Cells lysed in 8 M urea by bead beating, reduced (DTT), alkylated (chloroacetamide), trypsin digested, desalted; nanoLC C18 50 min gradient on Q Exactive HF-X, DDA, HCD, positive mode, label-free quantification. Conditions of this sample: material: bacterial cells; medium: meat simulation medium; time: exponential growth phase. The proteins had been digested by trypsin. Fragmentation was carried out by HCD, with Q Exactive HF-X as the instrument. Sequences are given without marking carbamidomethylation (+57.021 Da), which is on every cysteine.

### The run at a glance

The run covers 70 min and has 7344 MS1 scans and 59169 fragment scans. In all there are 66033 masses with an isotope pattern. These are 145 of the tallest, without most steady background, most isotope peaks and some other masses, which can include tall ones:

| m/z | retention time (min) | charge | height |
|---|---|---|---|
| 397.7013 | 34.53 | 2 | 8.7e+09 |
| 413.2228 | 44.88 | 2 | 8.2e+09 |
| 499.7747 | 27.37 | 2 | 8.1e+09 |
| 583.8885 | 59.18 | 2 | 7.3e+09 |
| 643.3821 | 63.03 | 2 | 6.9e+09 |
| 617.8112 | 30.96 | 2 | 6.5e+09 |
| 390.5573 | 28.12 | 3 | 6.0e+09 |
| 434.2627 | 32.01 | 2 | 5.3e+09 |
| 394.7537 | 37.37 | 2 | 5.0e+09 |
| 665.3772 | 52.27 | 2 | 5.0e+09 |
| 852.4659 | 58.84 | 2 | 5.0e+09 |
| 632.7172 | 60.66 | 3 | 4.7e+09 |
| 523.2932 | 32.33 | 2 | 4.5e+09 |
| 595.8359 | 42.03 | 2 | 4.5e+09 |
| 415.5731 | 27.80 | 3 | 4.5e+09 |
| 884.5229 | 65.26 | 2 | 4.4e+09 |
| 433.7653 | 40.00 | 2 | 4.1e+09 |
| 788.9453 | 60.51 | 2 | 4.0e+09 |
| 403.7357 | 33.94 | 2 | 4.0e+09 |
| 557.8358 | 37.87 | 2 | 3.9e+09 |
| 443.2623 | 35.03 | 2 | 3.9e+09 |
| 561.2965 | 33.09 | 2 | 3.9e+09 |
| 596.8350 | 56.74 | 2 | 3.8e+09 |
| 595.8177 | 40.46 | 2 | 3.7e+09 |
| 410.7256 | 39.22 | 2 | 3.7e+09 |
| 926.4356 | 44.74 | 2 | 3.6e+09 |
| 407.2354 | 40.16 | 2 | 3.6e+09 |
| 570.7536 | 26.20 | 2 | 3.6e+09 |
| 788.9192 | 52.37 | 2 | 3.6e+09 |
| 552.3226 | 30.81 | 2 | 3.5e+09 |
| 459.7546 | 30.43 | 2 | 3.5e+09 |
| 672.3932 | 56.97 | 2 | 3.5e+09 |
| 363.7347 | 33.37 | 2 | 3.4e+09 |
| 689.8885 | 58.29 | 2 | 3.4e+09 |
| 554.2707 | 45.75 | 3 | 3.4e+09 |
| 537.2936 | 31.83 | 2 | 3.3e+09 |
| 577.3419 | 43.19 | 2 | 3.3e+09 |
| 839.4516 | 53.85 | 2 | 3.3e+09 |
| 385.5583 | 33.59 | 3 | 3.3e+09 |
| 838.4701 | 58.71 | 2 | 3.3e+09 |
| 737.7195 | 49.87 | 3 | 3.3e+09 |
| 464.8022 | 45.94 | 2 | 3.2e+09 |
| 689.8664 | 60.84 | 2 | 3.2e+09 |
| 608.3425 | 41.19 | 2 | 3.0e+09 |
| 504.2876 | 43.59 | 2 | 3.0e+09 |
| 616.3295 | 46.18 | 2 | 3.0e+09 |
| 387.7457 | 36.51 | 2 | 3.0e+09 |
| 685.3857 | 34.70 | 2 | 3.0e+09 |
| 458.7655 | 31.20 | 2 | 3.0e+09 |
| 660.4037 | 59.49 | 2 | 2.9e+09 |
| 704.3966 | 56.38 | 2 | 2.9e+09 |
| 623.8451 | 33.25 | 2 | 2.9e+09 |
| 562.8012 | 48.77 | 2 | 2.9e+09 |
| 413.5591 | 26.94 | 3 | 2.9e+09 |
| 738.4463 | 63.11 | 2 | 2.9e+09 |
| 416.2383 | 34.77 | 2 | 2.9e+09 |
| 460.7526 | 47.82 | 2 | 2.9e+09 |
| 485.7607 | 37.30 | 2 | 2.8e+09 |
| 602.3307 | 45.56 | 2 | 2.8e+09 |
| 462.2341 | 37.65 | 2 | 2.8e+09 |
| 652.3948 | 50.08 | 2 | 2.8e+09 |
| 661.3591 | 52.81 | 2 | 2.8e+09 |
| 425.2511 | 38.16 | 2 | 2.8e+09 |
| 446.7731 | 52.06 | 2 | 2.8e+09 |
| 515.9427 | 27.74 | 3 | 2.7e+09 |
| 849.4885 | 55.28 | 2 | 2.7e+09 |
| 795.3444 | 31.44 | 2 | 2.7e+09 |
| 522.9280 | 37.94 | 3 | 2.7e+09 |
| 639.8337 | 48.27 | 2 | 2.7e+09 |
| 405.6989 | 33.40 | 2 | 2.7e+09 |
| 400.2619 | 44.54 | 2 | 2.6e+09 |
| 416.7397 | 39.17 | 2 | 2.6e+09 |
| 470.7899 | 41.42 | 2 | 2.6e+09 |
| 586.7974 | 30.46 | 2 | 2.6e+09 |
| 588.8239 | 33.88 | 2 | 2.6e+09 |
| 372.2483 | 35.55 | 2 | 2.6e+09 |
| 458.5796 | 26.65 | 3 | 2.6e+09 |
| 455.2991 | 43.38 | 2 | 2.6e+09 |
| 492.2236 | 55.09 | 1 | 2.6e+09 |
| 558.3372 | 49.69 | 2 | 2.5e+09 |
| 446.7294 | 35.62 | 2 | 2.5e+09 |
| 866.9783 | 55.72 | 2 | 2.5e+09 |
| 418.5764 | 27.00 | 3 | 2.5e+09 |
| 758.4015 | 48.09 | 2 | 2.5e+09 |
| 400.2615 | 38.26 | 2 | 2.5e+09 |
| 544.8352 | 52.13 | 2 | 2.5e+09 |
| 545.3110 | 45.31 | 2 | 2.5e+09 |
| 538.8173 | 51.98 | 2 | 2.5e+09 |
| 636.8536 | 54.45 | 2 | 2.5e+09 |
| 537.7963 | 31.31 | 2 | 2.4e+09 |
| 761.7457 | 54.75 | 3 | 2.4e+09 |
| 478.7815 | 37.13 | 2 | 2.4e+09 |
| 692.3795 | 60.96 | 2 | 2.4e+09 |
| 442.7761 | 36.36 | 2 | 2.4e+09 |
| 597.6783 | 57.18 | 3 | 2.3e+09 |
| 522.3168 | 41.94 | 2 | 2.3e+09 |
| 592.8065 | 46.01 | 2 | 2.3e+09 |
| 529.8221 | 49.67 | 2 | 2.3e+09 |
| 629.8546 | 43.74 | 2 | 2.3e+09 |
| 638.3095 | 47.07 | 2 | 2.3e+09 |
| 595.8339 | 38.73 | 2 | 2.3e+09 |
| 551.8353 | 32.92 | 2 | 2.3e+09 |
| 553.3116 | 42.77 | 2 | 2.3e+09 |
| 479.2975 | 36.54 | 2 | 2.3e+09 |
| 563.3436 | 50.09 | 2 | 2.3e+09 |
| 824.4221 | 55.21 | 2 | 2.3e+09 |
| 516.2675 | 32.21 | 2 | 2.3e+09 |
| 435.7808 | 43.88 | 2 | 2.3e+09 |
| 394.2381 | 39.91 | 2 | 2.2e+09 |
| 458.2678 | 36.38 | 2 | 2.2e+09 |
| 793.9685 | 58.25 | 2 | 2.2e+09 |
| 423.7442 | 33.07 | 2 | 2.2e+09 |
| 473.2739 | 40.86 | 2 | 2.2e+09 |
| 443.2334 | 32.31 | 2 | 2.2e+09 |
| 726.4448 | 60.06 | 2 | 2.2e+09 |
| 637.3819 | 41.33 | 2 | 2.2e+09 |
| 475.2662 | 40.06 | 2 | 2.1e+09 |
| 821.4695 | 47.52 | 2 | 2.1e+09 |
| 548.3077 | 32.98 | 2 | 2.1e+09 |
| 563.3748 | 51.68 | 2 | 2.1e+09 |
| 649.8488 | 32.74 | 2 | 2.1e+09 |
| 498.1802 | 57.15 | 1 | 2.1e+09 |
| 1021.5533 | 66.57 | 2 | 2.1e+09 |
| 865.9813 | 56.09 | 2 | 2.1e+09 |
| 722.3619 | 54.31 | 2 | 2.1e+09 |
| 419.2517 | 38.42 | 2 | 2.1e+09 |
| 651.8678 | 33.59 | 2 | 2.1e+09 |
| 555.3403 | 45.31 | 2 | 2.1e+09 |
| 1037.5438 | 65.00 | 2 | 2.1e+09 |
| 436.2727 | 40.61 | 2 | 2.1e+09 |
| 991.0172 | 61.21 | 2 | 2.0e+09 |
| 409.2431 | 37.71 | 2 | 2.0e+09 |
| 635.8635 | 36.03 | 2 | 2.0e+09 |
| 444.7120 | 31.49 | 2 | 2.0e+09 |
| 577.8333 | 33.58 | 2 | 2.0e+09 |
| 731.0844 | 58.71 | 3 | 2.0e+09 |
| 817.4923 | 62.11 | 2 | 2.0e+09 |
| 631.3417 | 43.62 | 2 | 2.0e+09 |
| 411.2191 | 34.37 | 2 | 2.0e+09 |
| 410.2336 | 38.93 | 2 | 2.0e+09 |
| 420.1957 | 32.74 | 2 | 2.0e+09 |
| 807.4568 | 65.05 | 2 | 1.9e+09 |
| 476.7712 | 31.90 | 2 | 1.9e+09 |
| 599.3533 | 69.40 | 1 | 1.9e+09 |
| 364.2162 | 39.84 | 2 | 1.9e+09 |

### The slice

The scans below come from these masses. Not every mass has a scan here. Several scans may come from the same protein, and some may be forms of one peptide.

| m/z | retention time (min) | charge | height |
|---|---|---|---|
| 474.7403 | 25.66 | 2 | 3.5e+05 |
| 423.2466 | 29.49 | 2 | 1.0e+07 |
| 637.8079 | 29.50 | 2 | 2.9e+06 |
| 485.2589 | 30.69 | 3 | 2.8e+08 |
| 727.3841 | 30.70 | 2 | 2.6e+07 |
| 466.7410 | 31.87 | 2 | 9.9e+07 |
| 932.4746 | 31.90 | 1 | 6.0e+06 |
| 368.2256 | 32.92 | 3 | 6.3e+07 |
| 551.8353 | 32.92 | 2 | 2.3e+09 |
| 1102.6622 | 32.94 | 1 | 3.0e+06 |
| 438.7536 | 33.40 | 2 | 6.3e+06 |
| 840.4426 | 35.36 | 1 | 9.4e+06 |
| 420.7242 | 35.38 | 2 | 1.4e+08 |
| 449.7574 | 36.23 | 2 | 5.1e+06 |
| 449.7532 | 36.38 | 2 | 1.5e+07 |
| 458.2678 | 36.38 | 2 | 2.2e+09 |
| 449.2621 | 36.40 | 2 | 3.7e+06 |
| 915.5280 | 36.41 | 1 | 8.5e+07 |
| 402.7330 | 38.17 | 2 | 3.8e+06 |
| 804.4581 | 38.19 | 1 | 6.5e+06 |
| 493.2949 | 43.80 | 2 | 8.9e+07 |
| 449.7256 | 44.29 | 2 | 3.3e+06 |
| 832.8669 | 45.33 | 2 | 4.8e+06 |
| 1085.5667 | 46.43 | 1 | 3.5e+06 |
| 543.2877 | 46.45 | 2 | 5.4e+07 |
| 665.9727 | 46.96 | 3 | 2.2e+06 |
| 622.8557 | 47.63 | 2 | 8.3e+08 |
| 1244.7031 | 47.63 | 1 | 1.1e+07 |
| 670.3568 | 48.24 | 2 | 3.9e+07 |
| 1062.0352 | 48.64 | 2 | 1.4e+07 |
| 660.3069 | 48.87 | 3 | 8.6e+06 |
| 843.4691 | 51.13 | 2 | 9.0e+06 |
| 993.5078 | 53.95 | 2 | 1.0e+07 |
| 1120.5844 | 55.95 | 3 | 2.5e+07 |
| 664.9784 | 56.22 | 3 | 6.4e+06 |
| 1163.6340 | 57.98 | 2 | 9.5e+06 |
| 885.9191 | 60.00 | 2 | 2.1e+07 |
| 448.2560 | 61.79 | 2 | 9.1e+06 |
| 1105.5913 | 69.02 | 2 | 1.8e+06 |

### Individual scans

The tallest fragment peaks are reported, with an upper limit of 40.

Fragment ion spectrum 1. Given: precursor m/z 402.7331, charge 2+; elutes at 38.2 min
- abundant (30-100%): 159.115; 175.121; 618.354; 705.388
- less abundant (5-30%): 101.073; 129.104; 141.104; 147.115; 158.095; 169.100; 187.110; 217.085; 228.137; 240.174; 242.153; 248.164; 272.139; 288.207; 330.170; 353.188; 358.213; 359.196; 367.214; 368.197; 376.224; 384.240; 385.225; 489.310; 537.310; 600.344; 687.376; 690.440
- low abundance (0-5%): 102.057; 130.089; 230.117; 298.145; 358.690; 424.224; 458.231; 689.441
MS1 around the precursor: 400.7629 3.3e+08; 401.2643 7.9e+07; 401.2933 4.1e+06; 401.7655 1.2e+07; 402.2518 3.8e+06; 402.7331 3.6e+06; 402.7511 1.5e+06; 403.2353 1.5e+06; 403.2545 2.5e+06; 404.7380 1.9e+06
ID: VSEIQTK - 99%
Annotation:
immonium Q: 101.073
immonium E: 102.057
y1-H2O+: 129.104
y1-NH3+: 130.089
y1+: 147.115
a2+: 159.115
b2-H2O+: 169.100
b2+: 187.110
internal-SE: 217.085
internal-QT: 230.117
internal-IQ: 242.153
y2+: 248.164
b3-H2O+: 298.145
internal-SEI: 330.170
y3-H2O+: 358.213
y3-NH3+: 359.196
y3+: 376.224
internal-SEIQ: 458.231
y4+: 489.310
y5-H2O+: 600.344
y5+: 618.354
y6-H2O+: 687.376
y6+: 705.388

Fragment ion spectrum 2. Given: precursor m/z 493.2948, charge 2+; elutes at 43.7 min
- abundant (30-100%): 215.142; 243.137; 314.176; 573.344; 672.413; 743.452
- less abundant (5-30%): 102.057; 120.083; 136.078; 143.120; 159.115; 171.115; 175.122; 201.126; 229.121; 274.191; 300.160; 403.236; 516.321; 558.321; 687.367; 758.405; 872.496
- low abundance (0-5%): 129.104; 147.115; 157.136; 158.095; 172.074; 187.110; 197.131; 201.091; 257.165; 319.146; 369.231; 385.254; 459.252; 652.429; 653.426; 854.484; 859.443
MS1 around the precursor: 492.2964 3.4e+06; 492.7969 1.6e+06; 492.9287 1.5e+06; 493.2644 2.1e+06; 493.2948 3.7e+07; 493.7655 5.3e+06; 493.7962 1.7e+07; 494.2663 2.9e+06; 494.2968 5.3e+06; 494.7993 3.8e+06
ID: LEAVGLEVR - 99%
Annotation:
immonium E: 102.057
internal-AV-CO: 143.120
y1-NH3+: 158.095
internal-AV: 171.115
y1+: 175.122
internal-EA: 201.091
a2+: 215.142
b2+: 243.137
y2-NH3+: 257.165
y2+: 274.191
b3+: 314.176
y3+: 403.236
y4+: 516.321
y5+: 573.344
y6+: 672.413
y7+: 743.452
y8-H2O+: 854.484
y8+: 872.496
Looks chimeric with: DLAEVFHR [z=2] - b2+ 229.121, b3+ 300.160, y3+ 459.252, y4+ 558.321, y5+ 687.367, y6+ 758.405

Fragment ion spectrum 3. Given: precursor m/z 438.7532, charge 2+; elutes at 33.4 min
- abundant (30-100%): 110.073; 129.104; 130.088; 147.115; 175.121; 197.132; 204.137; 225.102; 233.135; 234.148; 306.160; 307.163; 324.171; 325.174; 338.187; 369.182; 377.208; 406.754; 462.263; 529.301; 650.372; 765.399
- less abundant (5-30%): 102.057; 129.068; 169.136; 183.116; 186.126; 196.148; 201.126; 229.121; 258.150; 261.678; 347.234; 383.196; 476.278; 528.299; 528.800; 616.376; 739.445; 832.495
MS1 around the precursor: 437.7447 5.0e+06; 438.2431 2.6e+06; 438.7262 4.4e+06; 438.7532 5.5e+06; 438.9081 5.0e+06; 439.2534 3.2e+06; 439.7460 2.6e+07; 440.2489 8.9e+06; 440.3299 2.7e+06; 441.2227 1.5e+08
ID: M[+15.9949]IEQIVK - 35%
Annotation:
y1-NH3+: 130.088
y1+: 147.115
a2+: 233.135
y5+: 616.376

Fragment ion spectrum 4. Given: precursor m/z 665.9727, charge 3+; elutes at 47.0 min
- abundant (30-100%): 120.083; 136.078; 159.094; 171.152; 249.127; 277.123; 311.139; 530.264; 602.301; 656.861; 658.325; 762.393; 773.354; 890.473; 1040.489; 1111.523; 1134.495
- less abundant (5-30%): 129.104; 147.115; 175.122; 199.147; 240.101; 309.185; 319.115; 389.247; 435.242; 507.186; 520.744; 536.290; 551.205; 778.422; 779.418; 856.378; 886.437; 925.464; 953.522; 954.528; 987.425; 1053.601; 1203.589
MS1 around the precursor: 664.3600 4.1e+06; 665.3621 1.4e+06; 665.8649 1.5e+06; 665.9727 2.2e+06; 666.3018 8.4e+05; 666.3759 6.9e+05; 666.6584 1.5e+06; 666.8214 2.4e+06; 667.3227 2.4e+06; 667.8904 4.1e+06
ID: not identified

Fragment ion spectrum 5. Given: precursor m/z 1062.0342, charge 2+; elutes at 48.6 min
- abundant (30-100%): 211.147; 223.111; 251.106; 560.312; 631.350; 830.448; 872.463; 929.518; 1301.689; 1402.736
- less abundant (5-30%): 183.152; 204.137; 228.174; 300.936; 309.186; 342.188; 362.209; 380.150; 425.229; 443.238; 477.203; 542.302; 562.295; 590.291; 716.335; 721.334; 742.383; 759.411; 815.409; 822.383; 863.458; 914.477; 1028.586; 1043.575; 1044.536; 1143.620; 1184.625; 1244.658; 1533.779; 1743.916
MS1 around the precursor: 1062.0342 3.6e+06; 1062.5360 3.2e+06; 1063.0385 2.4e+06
ID: SYEPLMTGTDVVAQAPTGTGK - 99%
Annotation:
internal-PL-CO: 183.152
y2+: 204.137
internal-PL: 211.147
a2+: 223.111
b2+: 251.106
internal-PLM: 342.188
y4+: 362.209
b3+: 380.150
internal-PLMT: 443.238
b4+: 477.203
y6-H2O+: 542.302
y6+: 560.312
a5+: 562.295
b5+: 590.291
y7+: 631.350
b6+: 721.334
y8-NH3+: 742.383
y8+: 759.411
b7+: 822.383
y9+: 830.448
y18-H2O++: 863.458
y18++: 872.463
y10+: 929.518
y11+: 1028.586
y12+: 1143.620
y13+: 1244.658
y14+: 1301.689
y15+: 1402.736
y16+: 1533.779
y18+: 1743.916

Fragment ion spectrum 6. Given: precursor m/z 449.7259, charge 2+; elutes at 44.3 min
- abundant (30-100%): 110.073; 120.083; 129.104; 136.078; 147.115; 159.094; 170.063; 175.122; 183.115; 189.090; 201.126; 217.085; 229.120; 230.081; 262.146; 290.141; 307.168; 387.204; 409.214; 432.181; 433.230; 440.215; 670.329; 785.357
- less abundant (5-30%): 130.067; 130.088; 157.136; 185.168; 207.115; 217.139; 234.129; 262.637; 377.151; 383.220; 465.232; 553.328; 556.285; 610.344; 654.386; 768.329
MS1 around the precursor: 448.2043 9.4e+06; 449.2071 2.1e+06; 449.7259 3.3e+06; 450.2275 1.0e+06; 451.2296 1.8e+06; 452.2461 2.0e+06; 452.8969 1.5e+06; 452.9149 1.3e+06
ID: LDNFFDK - 99%
Annotation:
immonium F: 120.083
y1-H2O+: 129.104
y1-NH3+: 130.088
y1+: 147.115
a2+: 201.126
b2+: 229.120
y2+: 262.146
internal-DNF: 377.151
y3+: 409.214
y4+: 556.285
y5+: 670.329
y6-NH3+: 768.329
y6+: 785.357

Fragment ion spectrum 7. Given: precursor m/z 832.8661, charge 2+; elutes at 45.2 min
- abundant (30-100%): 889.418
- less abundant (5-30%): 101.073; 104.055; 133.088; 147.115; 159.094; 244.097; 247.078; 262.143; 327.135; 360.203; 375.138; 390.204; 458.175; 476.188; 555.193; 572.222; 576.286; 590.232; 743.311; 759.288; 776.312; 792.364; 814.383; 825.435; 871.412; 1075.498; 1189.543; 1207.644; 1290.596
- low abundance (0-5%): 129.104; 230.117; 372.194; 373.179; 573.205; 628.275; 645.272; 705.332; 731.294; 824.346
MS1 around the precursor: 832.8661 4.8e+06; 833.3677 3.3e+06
ID: MDQTNWPSEWQDK - 99%
Annotation:
immonium Q: 101.073
immonium M: 104.055
y1-H2O+: 129.104
y1+: 147.115
immonium W: 159.094
internal-QT: 230.117
internal-DQ: 244.097
b2+: 247.078
y2+: 262.143
y3-H2O+: 372.194
y3-NH3+: 373.179
b3+: 375.138
y3+: 390.204
b4-H2O+: 458.175
b4+: 476.188
b5-H2O+: 572.222
b5-NH3+: 573.205
y4+: 576.286
b5+: 590.232
y5+: 705.332
internal-PSEWQD: 743.311
b6-NH3+: 759.288
b6+: 776.312
y6+: 792.364
precursor-NH3++: 824.346
y7-H2O+: 871.412
y7+: 889.418
y8+: 1075.498
y9+: 1189.543
y10+: 1290.596

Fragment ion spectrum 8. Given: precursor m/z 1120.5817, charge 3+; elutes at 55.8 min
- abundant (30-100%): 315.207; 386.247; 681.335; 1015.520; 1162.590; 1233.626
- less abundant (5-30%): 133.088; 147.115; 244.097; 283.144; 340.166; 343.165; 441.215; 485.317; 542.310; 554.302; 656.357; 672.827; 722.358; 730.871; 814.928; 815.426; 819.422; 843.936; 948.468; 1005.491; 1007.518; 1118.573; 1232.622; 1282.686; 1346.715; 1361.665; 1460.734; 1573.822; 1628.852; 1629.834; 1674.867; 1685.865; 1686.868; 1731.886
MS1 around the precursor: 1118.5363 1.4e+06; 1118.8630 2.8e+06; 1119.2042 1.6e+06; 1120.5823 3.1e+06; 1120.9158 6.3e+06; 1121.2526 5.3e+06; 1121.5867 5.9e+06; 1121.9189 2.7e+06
ID: RAATAANYEGLNEVLTGPNAIAFSNDDVVAPAK - 99%
Annotation:
y1+: 147.115
internal-NE: 244.097
internal-PNA: 283.144
y3+: 315.207
internal-GPNA: 340.166
internal-NEV: 343.165
y4+: 386.247
y5+: 485.317
b6+: 542.310
b7+: 656.357
b13-NH3++: 672.827
b13++: 681.335
b14-NH3++: 722.358
b14++: 730.871
y16++: 814.928
b8+: 819.422
b9+: 948.468
b10+: 1005.491
b20++: 1007.518
y10+: 1015.520
b11+: 1118.573
y11+: 1162.590
b12+: 1232.622
y12+: 1233.626
y13+: 1346.715
b13+: 1361.665
b14+: 1460.734
b15+: 1573.822
y16+: 1628.852
b16+: 1674.867
y17+: 1685.865
y17+ iso1: 1686.868
b17+: 1731.886

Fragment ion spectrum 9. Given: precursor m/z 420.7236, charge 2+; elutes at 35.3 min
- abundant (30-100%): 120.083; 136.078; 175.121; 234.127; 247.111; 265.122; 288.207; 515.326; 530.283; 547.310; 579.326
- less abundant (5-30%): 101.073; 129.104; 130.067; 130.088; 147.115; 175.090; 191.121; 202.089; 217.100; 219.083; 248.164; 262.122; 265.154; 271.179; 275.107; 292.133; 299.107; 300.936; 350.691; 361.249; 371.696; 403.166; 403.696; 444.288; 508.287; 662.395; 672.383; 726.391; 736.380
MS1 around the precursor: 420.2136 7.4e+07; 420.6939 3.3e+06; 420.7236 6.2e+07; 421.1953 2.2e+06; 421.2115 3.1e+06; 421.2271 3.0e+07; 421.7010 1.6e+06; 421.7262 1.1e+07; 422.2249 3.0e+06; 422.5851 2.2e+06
ID: NFAM[+15.9949]LTK - 99%
Annotation:
immonium F: 120.083
y1-H2O+: 129.104
y1-NH3+: 130.088
y1+: 147.115
a2+: 234.127
y2+: 248.164
b2+: 262.122
y3+: 361.249
y4-CH4SO+: 444.288
y4+: 508.287
y5-CH4SO+: 515.326
y5+: 579.326
y6-CH4SO+: 662.395
y6+: 726.391

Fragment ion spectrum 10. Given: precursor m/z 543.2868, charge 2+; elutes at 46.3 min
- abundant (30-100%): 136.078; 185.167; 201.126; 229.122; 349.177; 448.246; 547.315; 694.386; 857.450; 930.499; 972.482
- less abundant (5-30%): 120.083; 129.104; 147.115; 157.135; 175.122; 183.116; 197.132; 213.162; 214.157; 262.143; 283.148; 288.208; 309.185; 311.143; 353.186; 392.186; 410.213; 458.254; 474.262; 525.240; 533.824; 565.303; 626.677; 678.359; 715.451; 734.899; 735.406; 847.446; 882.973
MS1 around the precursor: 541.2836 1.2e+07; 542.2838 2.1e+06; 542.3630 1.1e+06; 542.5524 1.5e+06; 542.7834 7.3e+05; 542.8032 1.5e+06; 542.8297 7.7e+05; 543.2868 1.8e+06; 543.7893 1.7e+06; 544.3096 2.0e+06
ID: IDYFVVSDK - 99%
Annotation:
immonium F: 120.083
y1-H2O+: 129.104
immonium Y: 136.078
y1+: 147.115
a2+: 201.126
b2+: 229.122
y2+: 262.143
internal-YF-CO: 283.148
internal-YF: 311.143
y3+: 349.177
b3+: 392.186
internal-YFV: 410.213
y4+: 448.246
internal-DYFV: 525.240
y5+: 547.315
y6+: 694.386
y7+: 857.450
y8+: 972.482

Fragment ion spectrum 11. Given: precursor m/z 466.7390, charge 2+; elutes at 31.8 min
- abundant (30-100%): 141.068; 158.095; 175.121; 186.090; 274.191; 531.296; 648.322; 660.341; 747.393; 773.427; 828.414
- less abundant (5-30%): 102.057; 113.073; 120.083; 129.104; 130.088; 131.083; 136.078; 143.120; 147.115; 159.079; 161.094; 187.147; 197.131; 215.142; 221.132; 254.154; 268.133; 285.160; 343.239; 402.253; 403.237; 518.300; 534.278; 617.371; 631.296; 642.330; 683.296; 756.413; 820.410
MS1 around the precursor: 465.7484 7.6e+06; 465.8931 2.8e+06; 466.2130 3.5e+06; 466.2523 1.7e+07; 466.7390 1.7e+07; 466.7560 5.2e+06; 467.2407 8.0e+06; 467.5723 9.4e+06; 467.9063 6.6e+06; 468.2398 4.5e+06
ID: NAVNMEVR - 90%
Annotation:
immonium E: 102.057
a2+: 158.095
y1+: 175.121
b2+: 186.090
b3-NH3+: 268.133
y2+: 274.191
b3+: 285.160
y3+: 403.237
y4+: 534.278
y5-NH3+: 631.296
y5+: 648.322
y6+: 747.393

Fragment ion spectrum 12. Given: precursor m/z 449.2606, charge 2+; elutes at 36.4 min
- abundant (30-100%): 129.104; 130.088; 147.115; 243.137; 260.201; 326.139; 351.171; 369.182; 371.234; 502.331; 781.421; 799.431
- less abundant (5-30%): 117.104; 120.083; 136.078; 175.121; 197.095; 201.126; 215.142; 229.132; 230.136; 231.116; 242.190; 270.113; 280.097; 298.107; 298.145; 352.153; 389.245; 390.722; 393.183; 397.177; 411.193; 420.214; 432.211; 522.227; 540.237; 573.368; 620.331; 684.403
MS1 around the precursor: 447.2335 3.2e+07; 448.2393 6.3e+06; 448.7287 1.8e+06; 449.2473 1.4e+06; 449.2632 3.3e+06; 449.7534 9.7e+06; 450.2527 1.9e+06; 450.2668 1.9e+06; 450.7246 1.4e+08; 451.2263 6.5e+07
ID: VNE[-18.0106]ALEIK - 90%
Annotation:
y1-H2O+: 129.104
y1-NH3+: 130.088
y1+: 147.115
b2-NH3+: 197.095
internal-LE-CO: 215.142
y2-H2O+: 242.190
internal-LE: 243.137
y2+: 260.201
y3-H2O+: 371.234
y3+: 389.245
y7-H2O++: 390.722
y4+: 502.331
y5+: 573.368
y6+: 684.403
y7-NH3+: 781.421

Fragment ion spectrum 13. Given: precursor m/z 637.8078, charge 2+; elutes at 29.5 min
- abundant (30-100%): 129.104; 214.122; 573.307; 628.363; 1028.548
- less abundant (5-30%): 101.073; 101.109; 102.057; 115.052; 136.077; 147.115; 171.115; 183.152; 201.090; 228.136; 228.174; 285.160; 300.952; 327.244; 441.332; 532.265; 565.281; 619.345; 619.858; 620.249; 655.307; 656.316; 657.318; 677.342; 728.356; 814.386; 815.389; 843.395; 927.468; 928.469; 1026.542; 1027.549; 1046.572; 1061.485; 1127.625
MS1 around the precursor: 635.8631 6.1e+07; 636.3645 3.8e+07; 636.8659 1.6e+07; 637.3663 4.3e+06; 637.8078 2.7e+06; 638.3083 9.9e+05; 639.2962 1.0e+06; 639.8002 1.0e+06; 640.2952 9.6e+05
ID: [+43.0058]-AVAEQKEQEEA - 40%
Annotation:
immonium Q: 101.073
immonium K: 101.109
immonium E: 102.057
b1+: 115.052
y2-H2O+: 201.090
b2+: 214.122
b3+: 285.160
y7-H2O+: 843.395
b8+: 927.468
y9+: 1061.485

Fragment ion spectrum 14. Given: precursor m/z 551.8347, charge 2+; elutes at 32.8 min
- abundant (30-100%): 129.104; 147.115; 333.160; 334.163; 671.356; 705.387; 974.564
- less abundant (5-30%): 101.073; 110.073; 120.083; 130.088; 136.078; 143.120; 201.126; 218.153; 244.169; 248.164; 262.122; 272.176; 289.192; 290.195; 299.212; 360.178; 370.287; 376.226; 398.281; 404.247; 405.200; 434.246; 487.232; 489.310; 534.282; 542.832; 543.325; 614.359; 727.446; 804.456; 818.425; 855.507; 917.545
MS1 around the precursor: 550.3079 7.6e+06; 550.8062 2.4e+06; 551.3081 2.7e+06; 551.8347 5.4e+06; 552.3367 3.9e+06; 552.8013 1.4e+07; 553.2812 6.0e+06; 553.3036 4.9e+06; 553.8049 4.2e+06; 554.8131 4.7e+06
Against scan 1, this peptide measures about 298.20 Da heavier. The peaks in common include scan 1's y1+, y2+, y3+, y4+ and y6+.
ID: KGLVSEIQTK - 99%
Annotation:
immonium Q: 101.073
y1-H2O+: 129.104
y1-NH3+: 130.088
y1+: 147.115
y2+: 248.164
b3+: 299.212
a4+: 370.287
y3+: 376.226
b4+: 398.281
y4+: 489.310
precursor-H2O++: 542.832
precursor-NH3++: 543.325
b6+: 614.359
y6+: 705.387
b7+: 727.446
y7+: 804.456
b8+: 855.507
y8+: 917.545
y9+: 974.564

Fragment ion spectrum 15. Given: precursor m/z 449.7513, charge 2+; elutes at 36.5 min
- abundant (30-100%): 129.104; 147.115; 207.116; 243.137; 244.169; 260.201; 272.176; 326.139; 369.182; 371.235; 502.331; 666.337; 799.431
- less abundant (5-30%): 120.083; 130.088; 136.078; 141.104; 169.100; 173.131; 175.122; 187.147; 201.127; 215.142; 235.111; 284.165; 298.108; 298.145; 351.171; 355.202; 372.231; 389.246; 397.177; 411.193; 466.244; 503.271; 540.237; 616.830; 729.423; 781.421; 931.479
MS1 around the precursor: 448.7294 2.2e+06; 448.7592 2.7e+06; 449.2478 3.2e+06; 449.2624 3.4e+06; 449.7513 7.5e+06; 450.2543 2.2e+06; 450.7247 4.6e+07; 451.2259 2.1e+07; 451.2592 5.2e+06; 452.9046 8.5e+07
Compared with scan 12, the neutral mass is about 0.98 Da heavier. Recurring here: scan 12's y1+, y2+, y3+ and y4+.
ID: VN[-17.0265]EALEIK - 70%
Annotation:
y1-H2O+: 129.104
y1-NH3+: 130.088
y1+: 147.115
a2+: 169.100
y2+: 260.201
internal-N[-17.0265]EA: 298.108
a3+: 298.145
b3+: 326.139
a4+: 369.182
y3-H2O+: 371.235
y3+: 389.246
b4+: 397.177
internal-N[-17.0265]EAL: 411.193
y4+: 502.331
y7-H2O+: 781.421
y7+: 799.431

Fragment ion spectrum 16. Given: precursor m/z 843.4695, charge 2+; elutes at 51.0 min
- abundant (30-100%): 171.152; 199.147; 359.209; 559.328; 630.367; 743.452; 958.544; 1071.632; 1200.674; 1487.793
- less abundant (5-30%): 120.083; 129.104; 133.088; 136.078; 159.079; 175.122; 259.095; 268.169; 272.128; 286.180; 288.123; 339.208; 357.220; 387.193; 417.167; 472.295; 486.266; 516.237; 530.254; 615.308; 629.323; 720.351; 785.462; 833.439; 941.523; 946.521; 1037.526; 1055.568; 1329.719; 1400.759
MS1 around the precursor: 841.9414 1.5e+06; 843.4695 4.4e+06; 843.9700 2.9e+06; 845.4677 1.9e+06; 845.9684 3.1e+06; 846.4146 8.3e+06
ID: VVSAEEINTIASLPSR - 99%
Annotation:
internal-SA: 159.079
a2+: 171.152
y1+: 175.122
b2+: 199.147
internal-EE: 259.095
b3-H2O+: 268.169
b3+: 286.180
internal-SAE: 288.123
b4-H2O+: 339.208
b4+: 357.220
y3+: 359.209
internal-VSAE: 387.193
internal-SAEE: 417.167
y4+: 472.295
b5+: 486.266
y5+: 559.328
b6+: 615.308
y6+: 630.367
y7+: 743.452
y9-NH3+: 941.523
y9+: 958.544
y10+: 1071.632
y11+: 1200.674
y12+: 1329.719
y13+: 1400.759
y14+: 1487.793

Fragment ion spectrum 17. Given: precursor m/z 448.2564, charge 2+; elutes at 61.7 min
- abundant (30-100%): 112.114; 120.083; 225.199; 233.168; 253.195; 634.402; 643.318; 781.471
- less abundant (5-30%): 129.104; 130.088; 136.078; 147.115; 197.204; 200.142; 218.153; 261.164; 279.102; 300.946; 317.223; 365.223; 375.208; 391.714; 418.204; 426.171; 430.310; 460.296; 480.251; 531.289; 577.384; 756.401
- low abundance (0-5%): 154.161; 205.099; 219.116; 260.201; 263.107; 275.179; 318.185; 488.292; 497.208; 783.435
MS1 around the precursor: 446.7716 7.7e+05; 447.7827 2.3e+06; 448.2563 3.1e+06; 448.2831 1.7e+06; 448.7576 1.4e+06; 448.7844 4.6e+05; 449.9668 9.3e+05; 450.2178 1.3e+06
ID: [+26.0157]-ILYDFAK - 90%
Annotation:
a1+: 112.114
immonium F: 120.083
y1-H2O+: 129.104
y1-NH3+: 130.088
immonium Y: 136.078
y1+: 147.115
y2-H2O+: 200.142
y2+: 218.153
internal-FA: 219.116
a2+: 225.199
b2+: 253.195
internal-DF: 263.107
internal-YD: 279.102
y3+: 365.223
internal-YDF: 426.171
y4+: 480.251
internal-YDFA: 497.208
b4+: 531.289
y5+: 643.318
y6+: 756.401

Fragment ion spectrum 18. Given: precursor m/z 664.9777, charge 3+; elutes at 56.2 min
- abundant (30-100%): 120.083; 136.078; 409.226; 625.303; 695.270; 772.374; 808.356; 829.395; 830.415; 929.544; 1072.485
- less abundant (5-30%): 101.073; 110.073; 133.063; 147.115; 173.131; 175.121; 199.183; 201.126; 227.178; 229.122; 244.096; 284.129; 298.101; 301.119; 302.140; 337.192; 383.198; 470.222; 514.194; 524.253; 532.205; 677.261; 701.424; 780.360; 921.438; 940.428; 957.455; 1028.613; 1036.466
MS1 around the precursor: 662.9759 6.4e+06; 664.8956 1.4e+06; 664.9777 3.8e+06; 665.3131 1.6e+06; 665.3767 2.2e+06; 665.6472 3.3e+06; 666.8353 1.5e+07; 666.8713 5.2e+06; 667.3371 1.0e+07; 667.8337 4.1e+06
ID: HCFSYLLDQGFTDSFR - 99%
Annotation:
immonium Q: 101.073
immonium H: 110.073
immonium F: 120.083
immonium Y: 136.078
y1+: 175.121
internal-LL-CO: 199.183
internal-LD-CO: 201.126
internal-LL: 227.178
internal-LD: 229.122
internal-DQ: 244.096
b2+: 298.101
internal-DQG: 301.119
y3+: 409.226
y8-H2O++: 470.222
b4-H2O+: 514.194
y4+: 524.253
b4+: 532.205
y5+: 625.303
b5-H2O+: 677.261
b5+: 695.270
y6+: 772.374
a6+: 780.360
b6+: 808.356
y7+: 829.395
b7+: 921.438
y8-NH3+: 940.428
y8+: 957.455
b8+: 1036.466
y9+: 1072.485

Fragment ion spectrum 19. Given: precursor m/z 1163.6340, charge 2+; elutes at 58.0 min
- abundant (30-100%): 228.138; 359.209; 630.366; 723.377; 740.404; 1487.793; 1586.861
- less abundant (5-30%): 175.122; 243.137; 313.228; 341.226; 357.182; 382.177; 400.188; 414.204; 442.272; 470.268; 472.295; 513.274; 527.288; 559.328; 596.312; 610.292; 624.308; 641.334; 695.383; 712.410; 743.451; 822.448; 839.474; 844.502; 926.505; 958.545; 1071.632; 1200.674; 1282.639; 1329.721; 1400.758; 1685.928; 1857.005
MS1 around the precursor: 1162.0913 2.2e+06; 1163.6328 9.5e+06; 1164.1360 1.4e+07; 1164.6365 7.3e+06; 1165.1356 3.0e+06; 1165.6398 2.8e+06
Compared with scan 16, this peptide measures about 640.33 Da heavier. The peaks in common include scan 16's y6+, y7+, y9+, y10+, y11+, y12+, y13+ and y14+. Moved by the same mass: that scan's b2+ to 839.474 (b9+ here), b3+ to 926.505 (b10+ here).
ID: AGVIEGNVVSAEEINTIASLPSR - 99%
Annotation:
y1+: 175.122
b3+: 228.138
internal-IE: 243.137
a4+: 313.228
b4+: 341.226
internal-EIN: 357.182
y3+: 359.209
internal-EGNV: 400.188
internal-IEGN: 414.204
a5+: 442.272
b5+: 470.268
y4+: 472.295
b6+: 527.288
y5+: 559.328
b7-NH3+: 624.308
y6+: 630.366
b7+: 641.334
a8+: 712.410
b8-NH3+: 723.377
b8+: 740.404
y7+: 743.451
b9-NH3+: 822.448
b9+: 839.474
y8+: 844.502
b10+: 926.505
y9+: 958.545
y10+: 1071.632
y11+: 1200.674
y12+: 1329.721
y13+: 1400.758
y14+: 1487.793
y15+: 1586.861
y16+: 1685.928
y18+: 1857.005

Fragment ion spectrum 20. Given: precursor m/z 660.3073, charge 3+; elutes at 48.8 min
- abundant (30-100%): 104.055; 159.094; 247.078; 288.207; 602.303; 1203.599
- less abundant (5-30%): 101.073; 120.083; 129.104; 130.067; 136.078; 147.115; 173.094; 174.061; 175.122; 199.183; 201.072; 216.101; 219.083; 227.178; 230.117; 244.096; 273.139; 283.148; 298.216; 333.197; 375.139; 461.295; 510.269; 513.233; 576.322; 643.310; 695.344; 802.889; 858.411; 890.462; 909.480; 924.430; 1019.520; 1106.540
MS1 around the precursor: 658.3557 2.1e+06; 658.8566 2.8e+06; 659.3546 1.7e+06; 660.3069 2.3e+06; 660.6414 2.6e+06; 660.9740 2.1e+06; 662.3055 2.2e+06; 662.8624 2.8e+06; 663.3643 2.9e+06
Compared with scan 7, this peptide measures about 314.18 Da heavier. The peaks in common include that scan's b2+, b3+ and y1+. Shifted by that mass: that scan's y2+ to 576.322 (y4+ here), y4+ to 890.462 (y6+ here), y6+ to 1106.540 (y8+ here), y7+ to 1203.599 (y9+ here).
ID: MDQTNWPSEWQDKWK - 99%
Annotation:
immonium Q: 101.073
immonium M: 104.055
y1-H2O+: 129.104
y1+: 147.115
immonium W: 159.094
internal-TN: 216.101
a2+: 219.083
internal-QT: 230.117
internal-DQ: 244.096
b2+: 247.078
y2+: 333.197
b3+: 375.139
y3+: 461.295
y4+: 576.322
y9++: 602.303
y10++: 695.344
y12++: 802.889
y13-NH3++: 858.411
y6+: 890.462
y14++: 924.430
y8+: 1106.540
y9+: 1203.599

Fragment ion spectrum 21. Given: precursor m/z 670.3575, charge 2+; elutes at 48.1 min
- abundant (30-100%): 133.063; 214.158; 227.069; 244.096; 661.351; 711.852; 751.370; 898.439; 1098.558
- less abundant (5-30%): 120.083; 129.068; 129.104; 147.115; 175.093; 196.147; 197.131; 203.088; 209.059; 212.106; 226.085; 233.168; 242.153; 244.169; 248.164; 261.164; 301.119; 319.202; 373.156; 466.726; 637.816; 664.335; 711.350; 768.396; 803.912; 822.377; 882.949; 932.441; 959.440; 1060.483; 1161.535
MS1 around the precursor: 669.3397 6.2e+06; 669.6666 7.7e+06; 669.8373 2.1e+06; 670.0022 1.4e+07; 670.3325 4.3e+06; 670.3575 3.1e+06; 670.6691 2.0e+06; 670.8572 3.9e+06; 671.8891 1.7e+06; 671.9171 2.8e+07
ID: QISLFSATTSER - 90%
Annotation:
immonium F: 120.083
a2+: 214.158
b2+: 242.153
precursor-H2O++: 661.351
y6+: 664.335
y7+: 751.370
y8+: 898.439
y10+: 1098.558

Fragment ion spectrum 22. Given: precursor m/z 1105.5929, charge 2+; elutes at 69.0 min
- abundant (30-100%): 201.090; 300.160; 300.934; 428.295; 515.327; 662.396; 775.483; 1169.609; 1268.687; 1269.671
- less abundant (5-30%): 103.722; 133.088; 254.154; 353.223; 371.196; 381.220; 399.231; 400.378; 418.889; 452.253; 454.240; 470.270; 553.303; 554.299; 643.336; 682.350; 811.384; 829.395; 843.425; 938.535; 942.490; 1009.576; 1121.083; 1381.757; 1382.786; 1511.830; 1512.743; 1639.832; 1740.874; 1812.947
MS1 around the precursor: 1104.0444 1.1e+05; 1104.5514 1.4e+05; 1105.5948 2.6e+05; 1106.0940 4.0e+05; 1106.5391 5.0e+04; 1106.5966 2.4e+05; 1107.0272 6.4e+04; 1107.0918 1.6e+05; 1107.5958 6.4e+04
ID: EAVVATEELVCAYLFSPLAK - 50% / EAVVATEELVCAYIFSPLAK - 50%
Annotation under the best match:
b2+: 201.090
b3+: 300.160
b4-H2O+: 381.220
b4+: 399.231
y4+: 428.295
b5-H2O+: 452.253
b5+: 470.270
y5+: 515.327
b6-H2O+: 553.303
y6+: 662.396
b7-H2O+: 682.350
y7+: 775.483
b8-H2O+: 811.384
b8+: 829.395
y8+: 938.535
b9+: 942.490
y9+: 1009.576
y10+: 1169.609
y11+: 1268.687
y12+: 1381.757
y14+: 1639.832
y15+: 1740.874

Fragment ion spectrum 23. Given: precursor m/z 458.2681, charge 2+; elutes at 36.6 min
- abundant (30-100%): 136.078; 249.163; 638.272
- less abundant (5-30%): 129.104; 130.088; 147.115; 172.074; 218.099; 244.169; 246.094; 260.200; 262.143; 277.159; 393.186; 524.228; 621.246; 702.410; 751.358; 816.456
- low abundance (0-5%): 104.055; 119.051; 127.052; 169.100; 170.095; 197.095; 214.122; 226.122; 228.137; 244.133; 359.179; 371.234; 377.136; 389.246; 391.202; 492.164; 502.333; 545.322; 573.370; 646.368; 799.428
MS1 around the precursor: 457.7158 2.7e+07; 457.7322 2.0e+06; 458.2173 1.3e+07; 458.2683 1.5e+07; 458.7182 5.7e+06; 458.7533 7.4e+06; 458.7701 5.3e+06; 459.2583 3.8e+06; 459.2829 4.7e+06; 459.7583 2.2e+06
Against scan 12, the neutral mass is about 18.01 Da heavier. Shared peaks include that scan's y1+, y2+, y3+, y4+ and y5+. Moved by the same mass: scan 12's y6+ to 702.410.
ID: VNEALEIK - 99%
Annotation:
y1-H2O+: 129.104
y1-NH3+: 130.088
y1+: 147.115
b2-NH3+: 197.095
b2+: 214.122
y2+: 260.200
y3-H2O+: 371.234
y3+: 389.246
y4+: 502.333
y5+: 573.370
y6+: 702.410
y7-NH3+: 799.428
y7+: 816.456
Looks chimeric with: YINMMDK [z=2] - y2+ 262.143, b2+ 277.159, b3+ 391.202, y3+ 393.186, y4+ 524.228, y5+ 638.272, y6+ 751.358

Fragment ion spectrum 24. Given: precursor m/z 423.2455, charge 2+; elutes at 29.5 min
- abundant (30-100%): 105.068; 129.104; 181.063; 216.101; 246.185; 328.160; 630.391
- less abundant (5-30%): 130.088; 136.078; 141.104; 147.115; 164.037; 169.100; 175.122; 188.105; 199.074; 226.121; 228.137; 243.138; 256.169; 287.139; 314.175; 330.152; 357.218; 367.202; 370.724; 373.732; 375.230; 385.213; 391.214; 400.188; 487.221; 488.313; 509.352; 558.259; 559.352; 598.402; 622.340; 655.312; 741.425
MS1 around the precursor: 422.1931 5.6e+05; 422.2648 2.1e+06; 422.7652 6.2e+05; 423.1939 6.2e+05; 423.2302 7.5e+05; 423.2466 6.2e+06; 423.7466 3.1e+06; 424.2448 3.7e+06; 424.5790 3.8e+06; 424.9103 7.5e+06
ID: SQAAIEVK - 99%
Annotation:
y1-H2O+: 129.104
y1-NH3+: 130.088
y1+: 147.115
a2+: 188.105
b2-NH3+: 199.074
b2+: 216.101
internal-IE: 243.138
y2+: 246.185
internal-AAI: 256.169
b3+: 287.139
internal-AIE: 314.175
y3-H2O+: 357.218
y7-H2O++: 370.724
y3+: 375.230
internal-AAIE: 385.213
y4+: 488.313
y5+: 559.352
y6+: 630.391
y7-NH3+: 741.425

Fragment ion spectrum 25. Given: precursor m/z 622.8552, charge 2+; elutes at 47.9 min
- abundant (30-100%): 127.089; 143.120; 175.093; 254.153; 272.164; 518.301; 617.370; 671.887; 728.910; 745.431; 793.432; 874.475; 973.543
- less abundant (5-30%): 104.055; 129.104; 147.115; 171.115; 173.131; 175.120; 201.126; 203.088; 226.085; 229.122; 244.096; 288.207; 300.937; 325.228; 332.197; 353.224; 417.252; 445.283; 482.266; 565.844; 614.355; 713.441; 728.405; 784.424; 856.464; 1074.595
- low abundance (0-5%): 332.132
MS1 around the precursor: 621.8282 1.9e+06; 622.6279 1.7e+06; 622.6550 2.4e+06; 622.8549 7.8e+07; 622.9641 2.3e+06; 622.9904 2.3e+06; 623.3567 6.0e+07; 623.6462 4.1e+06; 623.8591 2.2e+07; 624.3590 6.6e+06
ID: GLTVEQVTELR - 99%
Annotation:
a2+: 143.120
b2+: 171.115
internal-TV-CO: 173.131
y1+: 175.120
internal-TV: 201.126
internal-VE: 229.122
b3-H2O+: 254.153
b3+: 272.164
y2+: 288.207
b4-H2O+: 353.224
y3+: 417.252
b5-H2O+: 482.266
y4+: 518.301
y5+: 617.370
y6-NH3+: 728.405
y6+: 745.431
y7-H2O+: 856.464
y7+: 874.475
y8+: 973.543
y9+: 1074.595

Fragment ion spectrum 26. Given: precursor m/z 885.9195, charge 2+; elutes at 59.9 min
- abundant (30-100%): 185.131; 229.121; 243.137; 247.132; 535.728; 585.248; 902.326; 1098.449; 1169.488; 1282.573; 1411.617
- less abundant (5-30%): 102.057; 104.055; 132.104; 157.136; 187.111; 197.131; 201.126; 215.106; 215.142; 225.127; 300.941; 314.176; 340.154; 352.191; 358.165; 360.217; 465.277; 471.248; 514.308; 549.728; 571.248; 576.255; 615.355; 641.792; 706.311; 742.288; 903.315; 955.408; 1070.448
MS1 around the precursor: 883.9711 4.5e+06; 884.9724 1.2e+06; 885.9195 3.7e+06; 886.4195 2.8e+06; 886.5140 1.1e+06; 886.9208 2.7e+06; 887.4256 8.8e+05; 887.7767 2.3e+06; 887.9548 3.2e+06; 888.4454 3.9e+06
ID: DVMGSDHCPVALEIDL - 99%
Annotation:
immonium E: 102.057
immonium M: 104.055
y1+: 132.104
internal-AL-CO: 157.136
internal-AL: 185.131
a2+: 187.111
internal-PV: 197.131
b2+: 215.106
internal-LE-CO: 215.142
internal-LE-H2O: 225.127
y2-H2O+: 229.121
internal-LE: 243.137
y2+: 247.132
internal-ALE: 314.176
internal-EID-H2O: 340.154
internal-EID: 358.165
y3+: 360.217
y4-H2O+: 471.248
b10++: 549.728
b11++: 585.248
b12++: 641.792
b13++: 706.311
b7+: 742.288
b8+: 902.326
a10+: 1070.448
b10+: 1098.449
b11+: 1169.488
b12+: 1282.573
b13+: 1411.617

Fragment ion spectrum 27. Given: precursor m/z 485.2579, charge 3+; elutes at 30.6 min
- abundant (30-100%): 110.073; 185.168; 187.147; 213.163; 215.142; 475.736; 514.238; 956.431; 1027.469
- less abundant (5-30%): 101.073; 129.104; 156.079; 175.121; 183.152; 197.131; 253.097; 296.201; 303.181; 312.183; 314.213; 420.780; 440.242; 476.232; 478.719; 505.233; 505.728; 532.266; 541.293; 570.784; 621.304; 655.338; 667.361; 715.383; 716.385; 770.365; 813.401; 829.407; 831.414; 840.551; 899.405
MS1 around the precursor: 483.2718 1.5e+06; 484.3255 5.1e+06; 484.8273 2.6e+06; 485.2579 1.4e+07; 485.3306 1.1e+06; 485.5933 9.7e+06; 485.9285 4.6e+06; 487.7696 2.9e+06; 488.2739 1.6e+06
ID: IVTIAGEDNTQHR - 99%
Annotation:
immonium Q: 101.073
immonium H: 110.073
y1+: 175.121
a2+: 185.168
internal-TI-CO: 187.147
internal-TI-H2O: 197.131
b2+: 213.163
internal-TI: 215.142
b3-H2O+: 296.201
y2+: 312.183
b3+: 314.213
y3+: 440.242
y8++: 478.719
y9-H2O++: 505.233
y9-NH3++: 505.728
y9++: 514.238
y4+: 541.293
y10++: 570.784
y11++: 621.304
y5+: 655.338
y6+: 770.365
y7+: 899.405
y8+: 956.431
y9+: 1027.469

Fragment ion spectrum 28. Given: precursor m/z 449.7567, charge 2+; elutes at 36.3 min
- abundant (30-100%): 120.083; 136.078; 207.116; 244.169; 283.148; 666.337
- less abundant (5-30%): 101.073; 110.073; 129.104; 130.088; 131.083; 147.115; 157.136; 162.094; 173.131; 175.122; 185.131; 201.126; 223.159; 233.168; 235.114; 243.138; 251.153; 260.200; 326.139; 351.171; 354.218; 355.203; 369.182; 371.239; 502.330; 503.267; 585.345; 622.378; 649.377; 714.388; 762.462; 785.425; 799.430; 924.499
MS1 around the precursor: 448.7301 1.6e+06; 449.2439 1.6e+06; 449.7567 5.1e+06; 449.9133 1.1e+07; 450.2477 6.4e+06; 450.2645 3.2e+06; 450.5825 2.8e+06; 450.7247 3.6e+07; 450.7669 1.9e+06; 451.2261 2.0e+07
ID: VN[-17.0265]EALEIK - 40%
Annotation:
y1-H2O+: 129.104
y1-NH3+: 130.088
y1+: 147.115
y2+: 260.200
b3+: 326.139
y4+: 502.330
y7+: 799.430

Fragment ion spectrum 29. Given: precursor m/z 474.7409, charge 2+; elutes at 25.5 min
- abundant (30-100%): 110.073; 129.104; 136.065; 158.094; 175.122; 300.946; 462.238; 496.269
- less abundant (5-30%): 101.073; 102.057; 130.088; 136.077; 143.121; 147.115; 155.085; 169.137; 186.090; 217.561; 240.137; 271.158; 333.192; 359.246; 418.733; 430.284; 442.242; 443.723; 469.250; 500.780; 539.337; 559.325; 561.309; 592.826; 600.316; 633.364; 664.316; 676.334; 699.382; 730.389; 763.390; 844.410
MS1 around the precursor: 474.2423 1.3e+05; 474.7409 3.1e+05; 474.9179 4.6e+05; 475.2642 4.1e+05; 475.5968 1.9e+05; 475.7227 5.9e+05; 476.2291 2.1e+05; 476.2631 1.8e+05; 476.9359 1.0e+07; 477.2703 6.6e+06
Compared with scan 11, the neutral mass is about 16.00 Da heavier. Recurring here: that scan's b2+ and y1+. Shifted by that mass: that scan's y5+ to 664.316, y6+ to 763.390.
ID: NAVNM[+15.9949]EVR - 90%
Annotation:
a2+: 158.094
y1+: 175.122
b2+: 186.090
y5+: 664.316
y6-CH4SO+: 699.382
y6+: 763.390

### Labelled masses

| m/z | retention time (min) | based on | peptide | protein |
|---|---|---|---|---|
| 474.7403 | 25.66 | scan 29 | NAVNM[+15.9949]EVR | Peptidase M42 (A0A1D2L5S7) |
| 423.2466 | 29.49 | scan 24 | SQAAIEVK | rplJ |
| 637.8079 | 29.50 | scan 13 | [+43.0058]-AVAEQKEQEEA (only a guess) | rplJ, if the peptide is right |
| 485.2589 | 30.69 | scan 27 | IVTIAGEDNTQHR | Peptidase M42 (A0A1D2L5S7) |
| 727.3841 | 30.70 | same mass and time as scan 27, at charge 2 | IVTIAGEDNTQHR | Peptidase M42 (A0A1D2L5S7) |
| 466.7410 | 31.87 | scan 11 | NAVNMEVR | Peptidase M42 (A0A1D2L5S7) |
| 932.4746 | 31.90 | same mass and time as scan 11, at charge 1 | NAVNMEVR | Peptidase M42 (A0A1D2L5S7) |
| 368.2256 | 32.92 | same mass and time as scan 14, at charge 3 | KGLVSEIQTK | rplJ |
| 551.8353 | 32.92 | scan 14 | KGLVSEIQTK | rplJ |
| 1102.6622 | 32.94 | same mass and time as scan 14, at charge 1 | KGLVSEIQTK | rplJ |
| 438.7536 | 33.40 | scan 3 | M[+15.9949]IEQIVK (only a guess) | ATP-dependent helicase (A0A1D2L254), if the peptide is right |
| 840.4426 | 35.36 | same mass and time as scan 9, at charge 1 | NFAM[+15.9949]LTK | rplJ |
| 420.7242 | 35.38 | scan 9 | NFAM[+15.9949]LTK | rplJ |
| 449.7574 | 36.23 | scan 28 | VN[-17.0265]EALEIK (only a guess) | rplJ, if the peptide is right |
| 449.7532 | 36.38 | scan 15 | VN[-17.0265]EALEIK (uncertain) | rplJ, if the peptide is right |
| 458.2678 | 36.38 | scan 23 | VNEALEIK | rplJ |
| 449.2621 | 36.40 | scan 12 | VNE[-18.0106]ALEIK | rplJ |
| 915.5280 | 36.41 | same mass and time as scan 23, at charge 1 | VNEALEIK | rplJ |
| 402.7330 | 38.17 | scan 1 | VSEIQTK | rplJ |
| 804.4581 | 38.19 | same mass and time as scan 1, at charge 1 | VSEIQTK | rplJ |
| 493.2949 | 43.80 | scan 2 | LEAVGLEVR | Peptidase M42 (A0A1D2L5S7) |
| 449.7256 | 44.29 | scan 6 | LDNFFDK | ATP-dependent helicase (A0A1D2L254) |
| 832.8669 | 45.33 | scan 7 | MDQTNWPSEWQDK | ATP-dependent helicase (A0A1D2L254) |
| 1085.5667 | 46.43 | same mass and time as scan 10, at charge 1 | IDYFVVSDK | xth |
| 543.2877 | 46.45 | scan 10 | IDYFVVSDK | xth |
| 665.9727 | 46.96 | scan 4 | unlabelled | - |
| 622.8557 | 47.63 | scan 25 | GLTVEQVTELR | rplJ |
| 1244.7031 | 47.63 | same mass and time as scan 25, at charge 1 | GLTVEQVTELR | rplJ |
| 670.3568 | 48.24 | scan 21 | QISLFSATTSER | ATP-dependent helicase (A0A1D2L254) |
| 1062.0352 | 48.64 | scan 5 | SYEPLMTGTDVVAQAPTGTGK | ATP-dependent helicase (A0A1D2L254) |
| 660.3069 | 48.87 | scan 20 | MDQTNWPSEWQDKWK | ATP-dependent helicase (A0A1D2L254) |
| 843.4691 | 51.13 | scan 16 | VVSAEEINTIASLPSR | rplJ |
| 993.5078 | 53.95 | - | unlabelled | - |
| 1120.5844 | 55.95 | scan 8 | RAATAANYEGLNEVLTGPNAIAFSNDDVVAPAK | rplJ |
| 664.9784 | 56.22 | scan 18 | HCFSYLLDQGFTDSFR | xth |
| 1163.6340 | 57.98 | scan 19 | AGVIEGNVVSAEEINTIASLPSR | rplJ |
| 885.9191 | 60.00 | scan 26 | DVMGSDHCPVALEIDL | xth |
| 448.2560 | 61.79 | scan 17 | [+26.0157]-ILYDFAK | rplJ |
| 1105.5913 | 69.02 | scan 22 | EAVVATEELVCAYLFSPLAK (I or L uncertain) | Peptidase M42 (A0A1D2L5S7) |

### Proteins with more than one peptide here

- Scans 1, 8, 9, 12, 14, 16, 17, 19, 23, 24 and 25: 10 peptides of Large ribosomal subunit protein uL10 (rplJ, A0A1D2L463). These scans cover residues 3-20, 34-44, 64-134 and 151-157 of its 168 residues. Scans 13, 15 and 28 may belong here too.
- Scans 2, 11, 22, 27 and 29: 4 peptides of Peptidase M42 (CNY62_03015, A0A1D2L5S7). These scans cover residues 36-44, 52-64, 137-144 and 328-347 of its 348 residues.
- Scans 5, 6, 7, 20 and 21: 5 peptides of ATP-dependent helicase (BTBSAS_10292, A0A1D2L254). These scans cover residues 1-15, 29-49 and 172-190 of its 374 residues. Scan 3 may belong here too.
- Scans 10, 18 and 26: 3 peptides of Apurinic/apyrimidinic endonuclease (xth, A0A1D2LXK3). These scans cover residues 172-187, 215-223 and 236-251 of its 251 residues.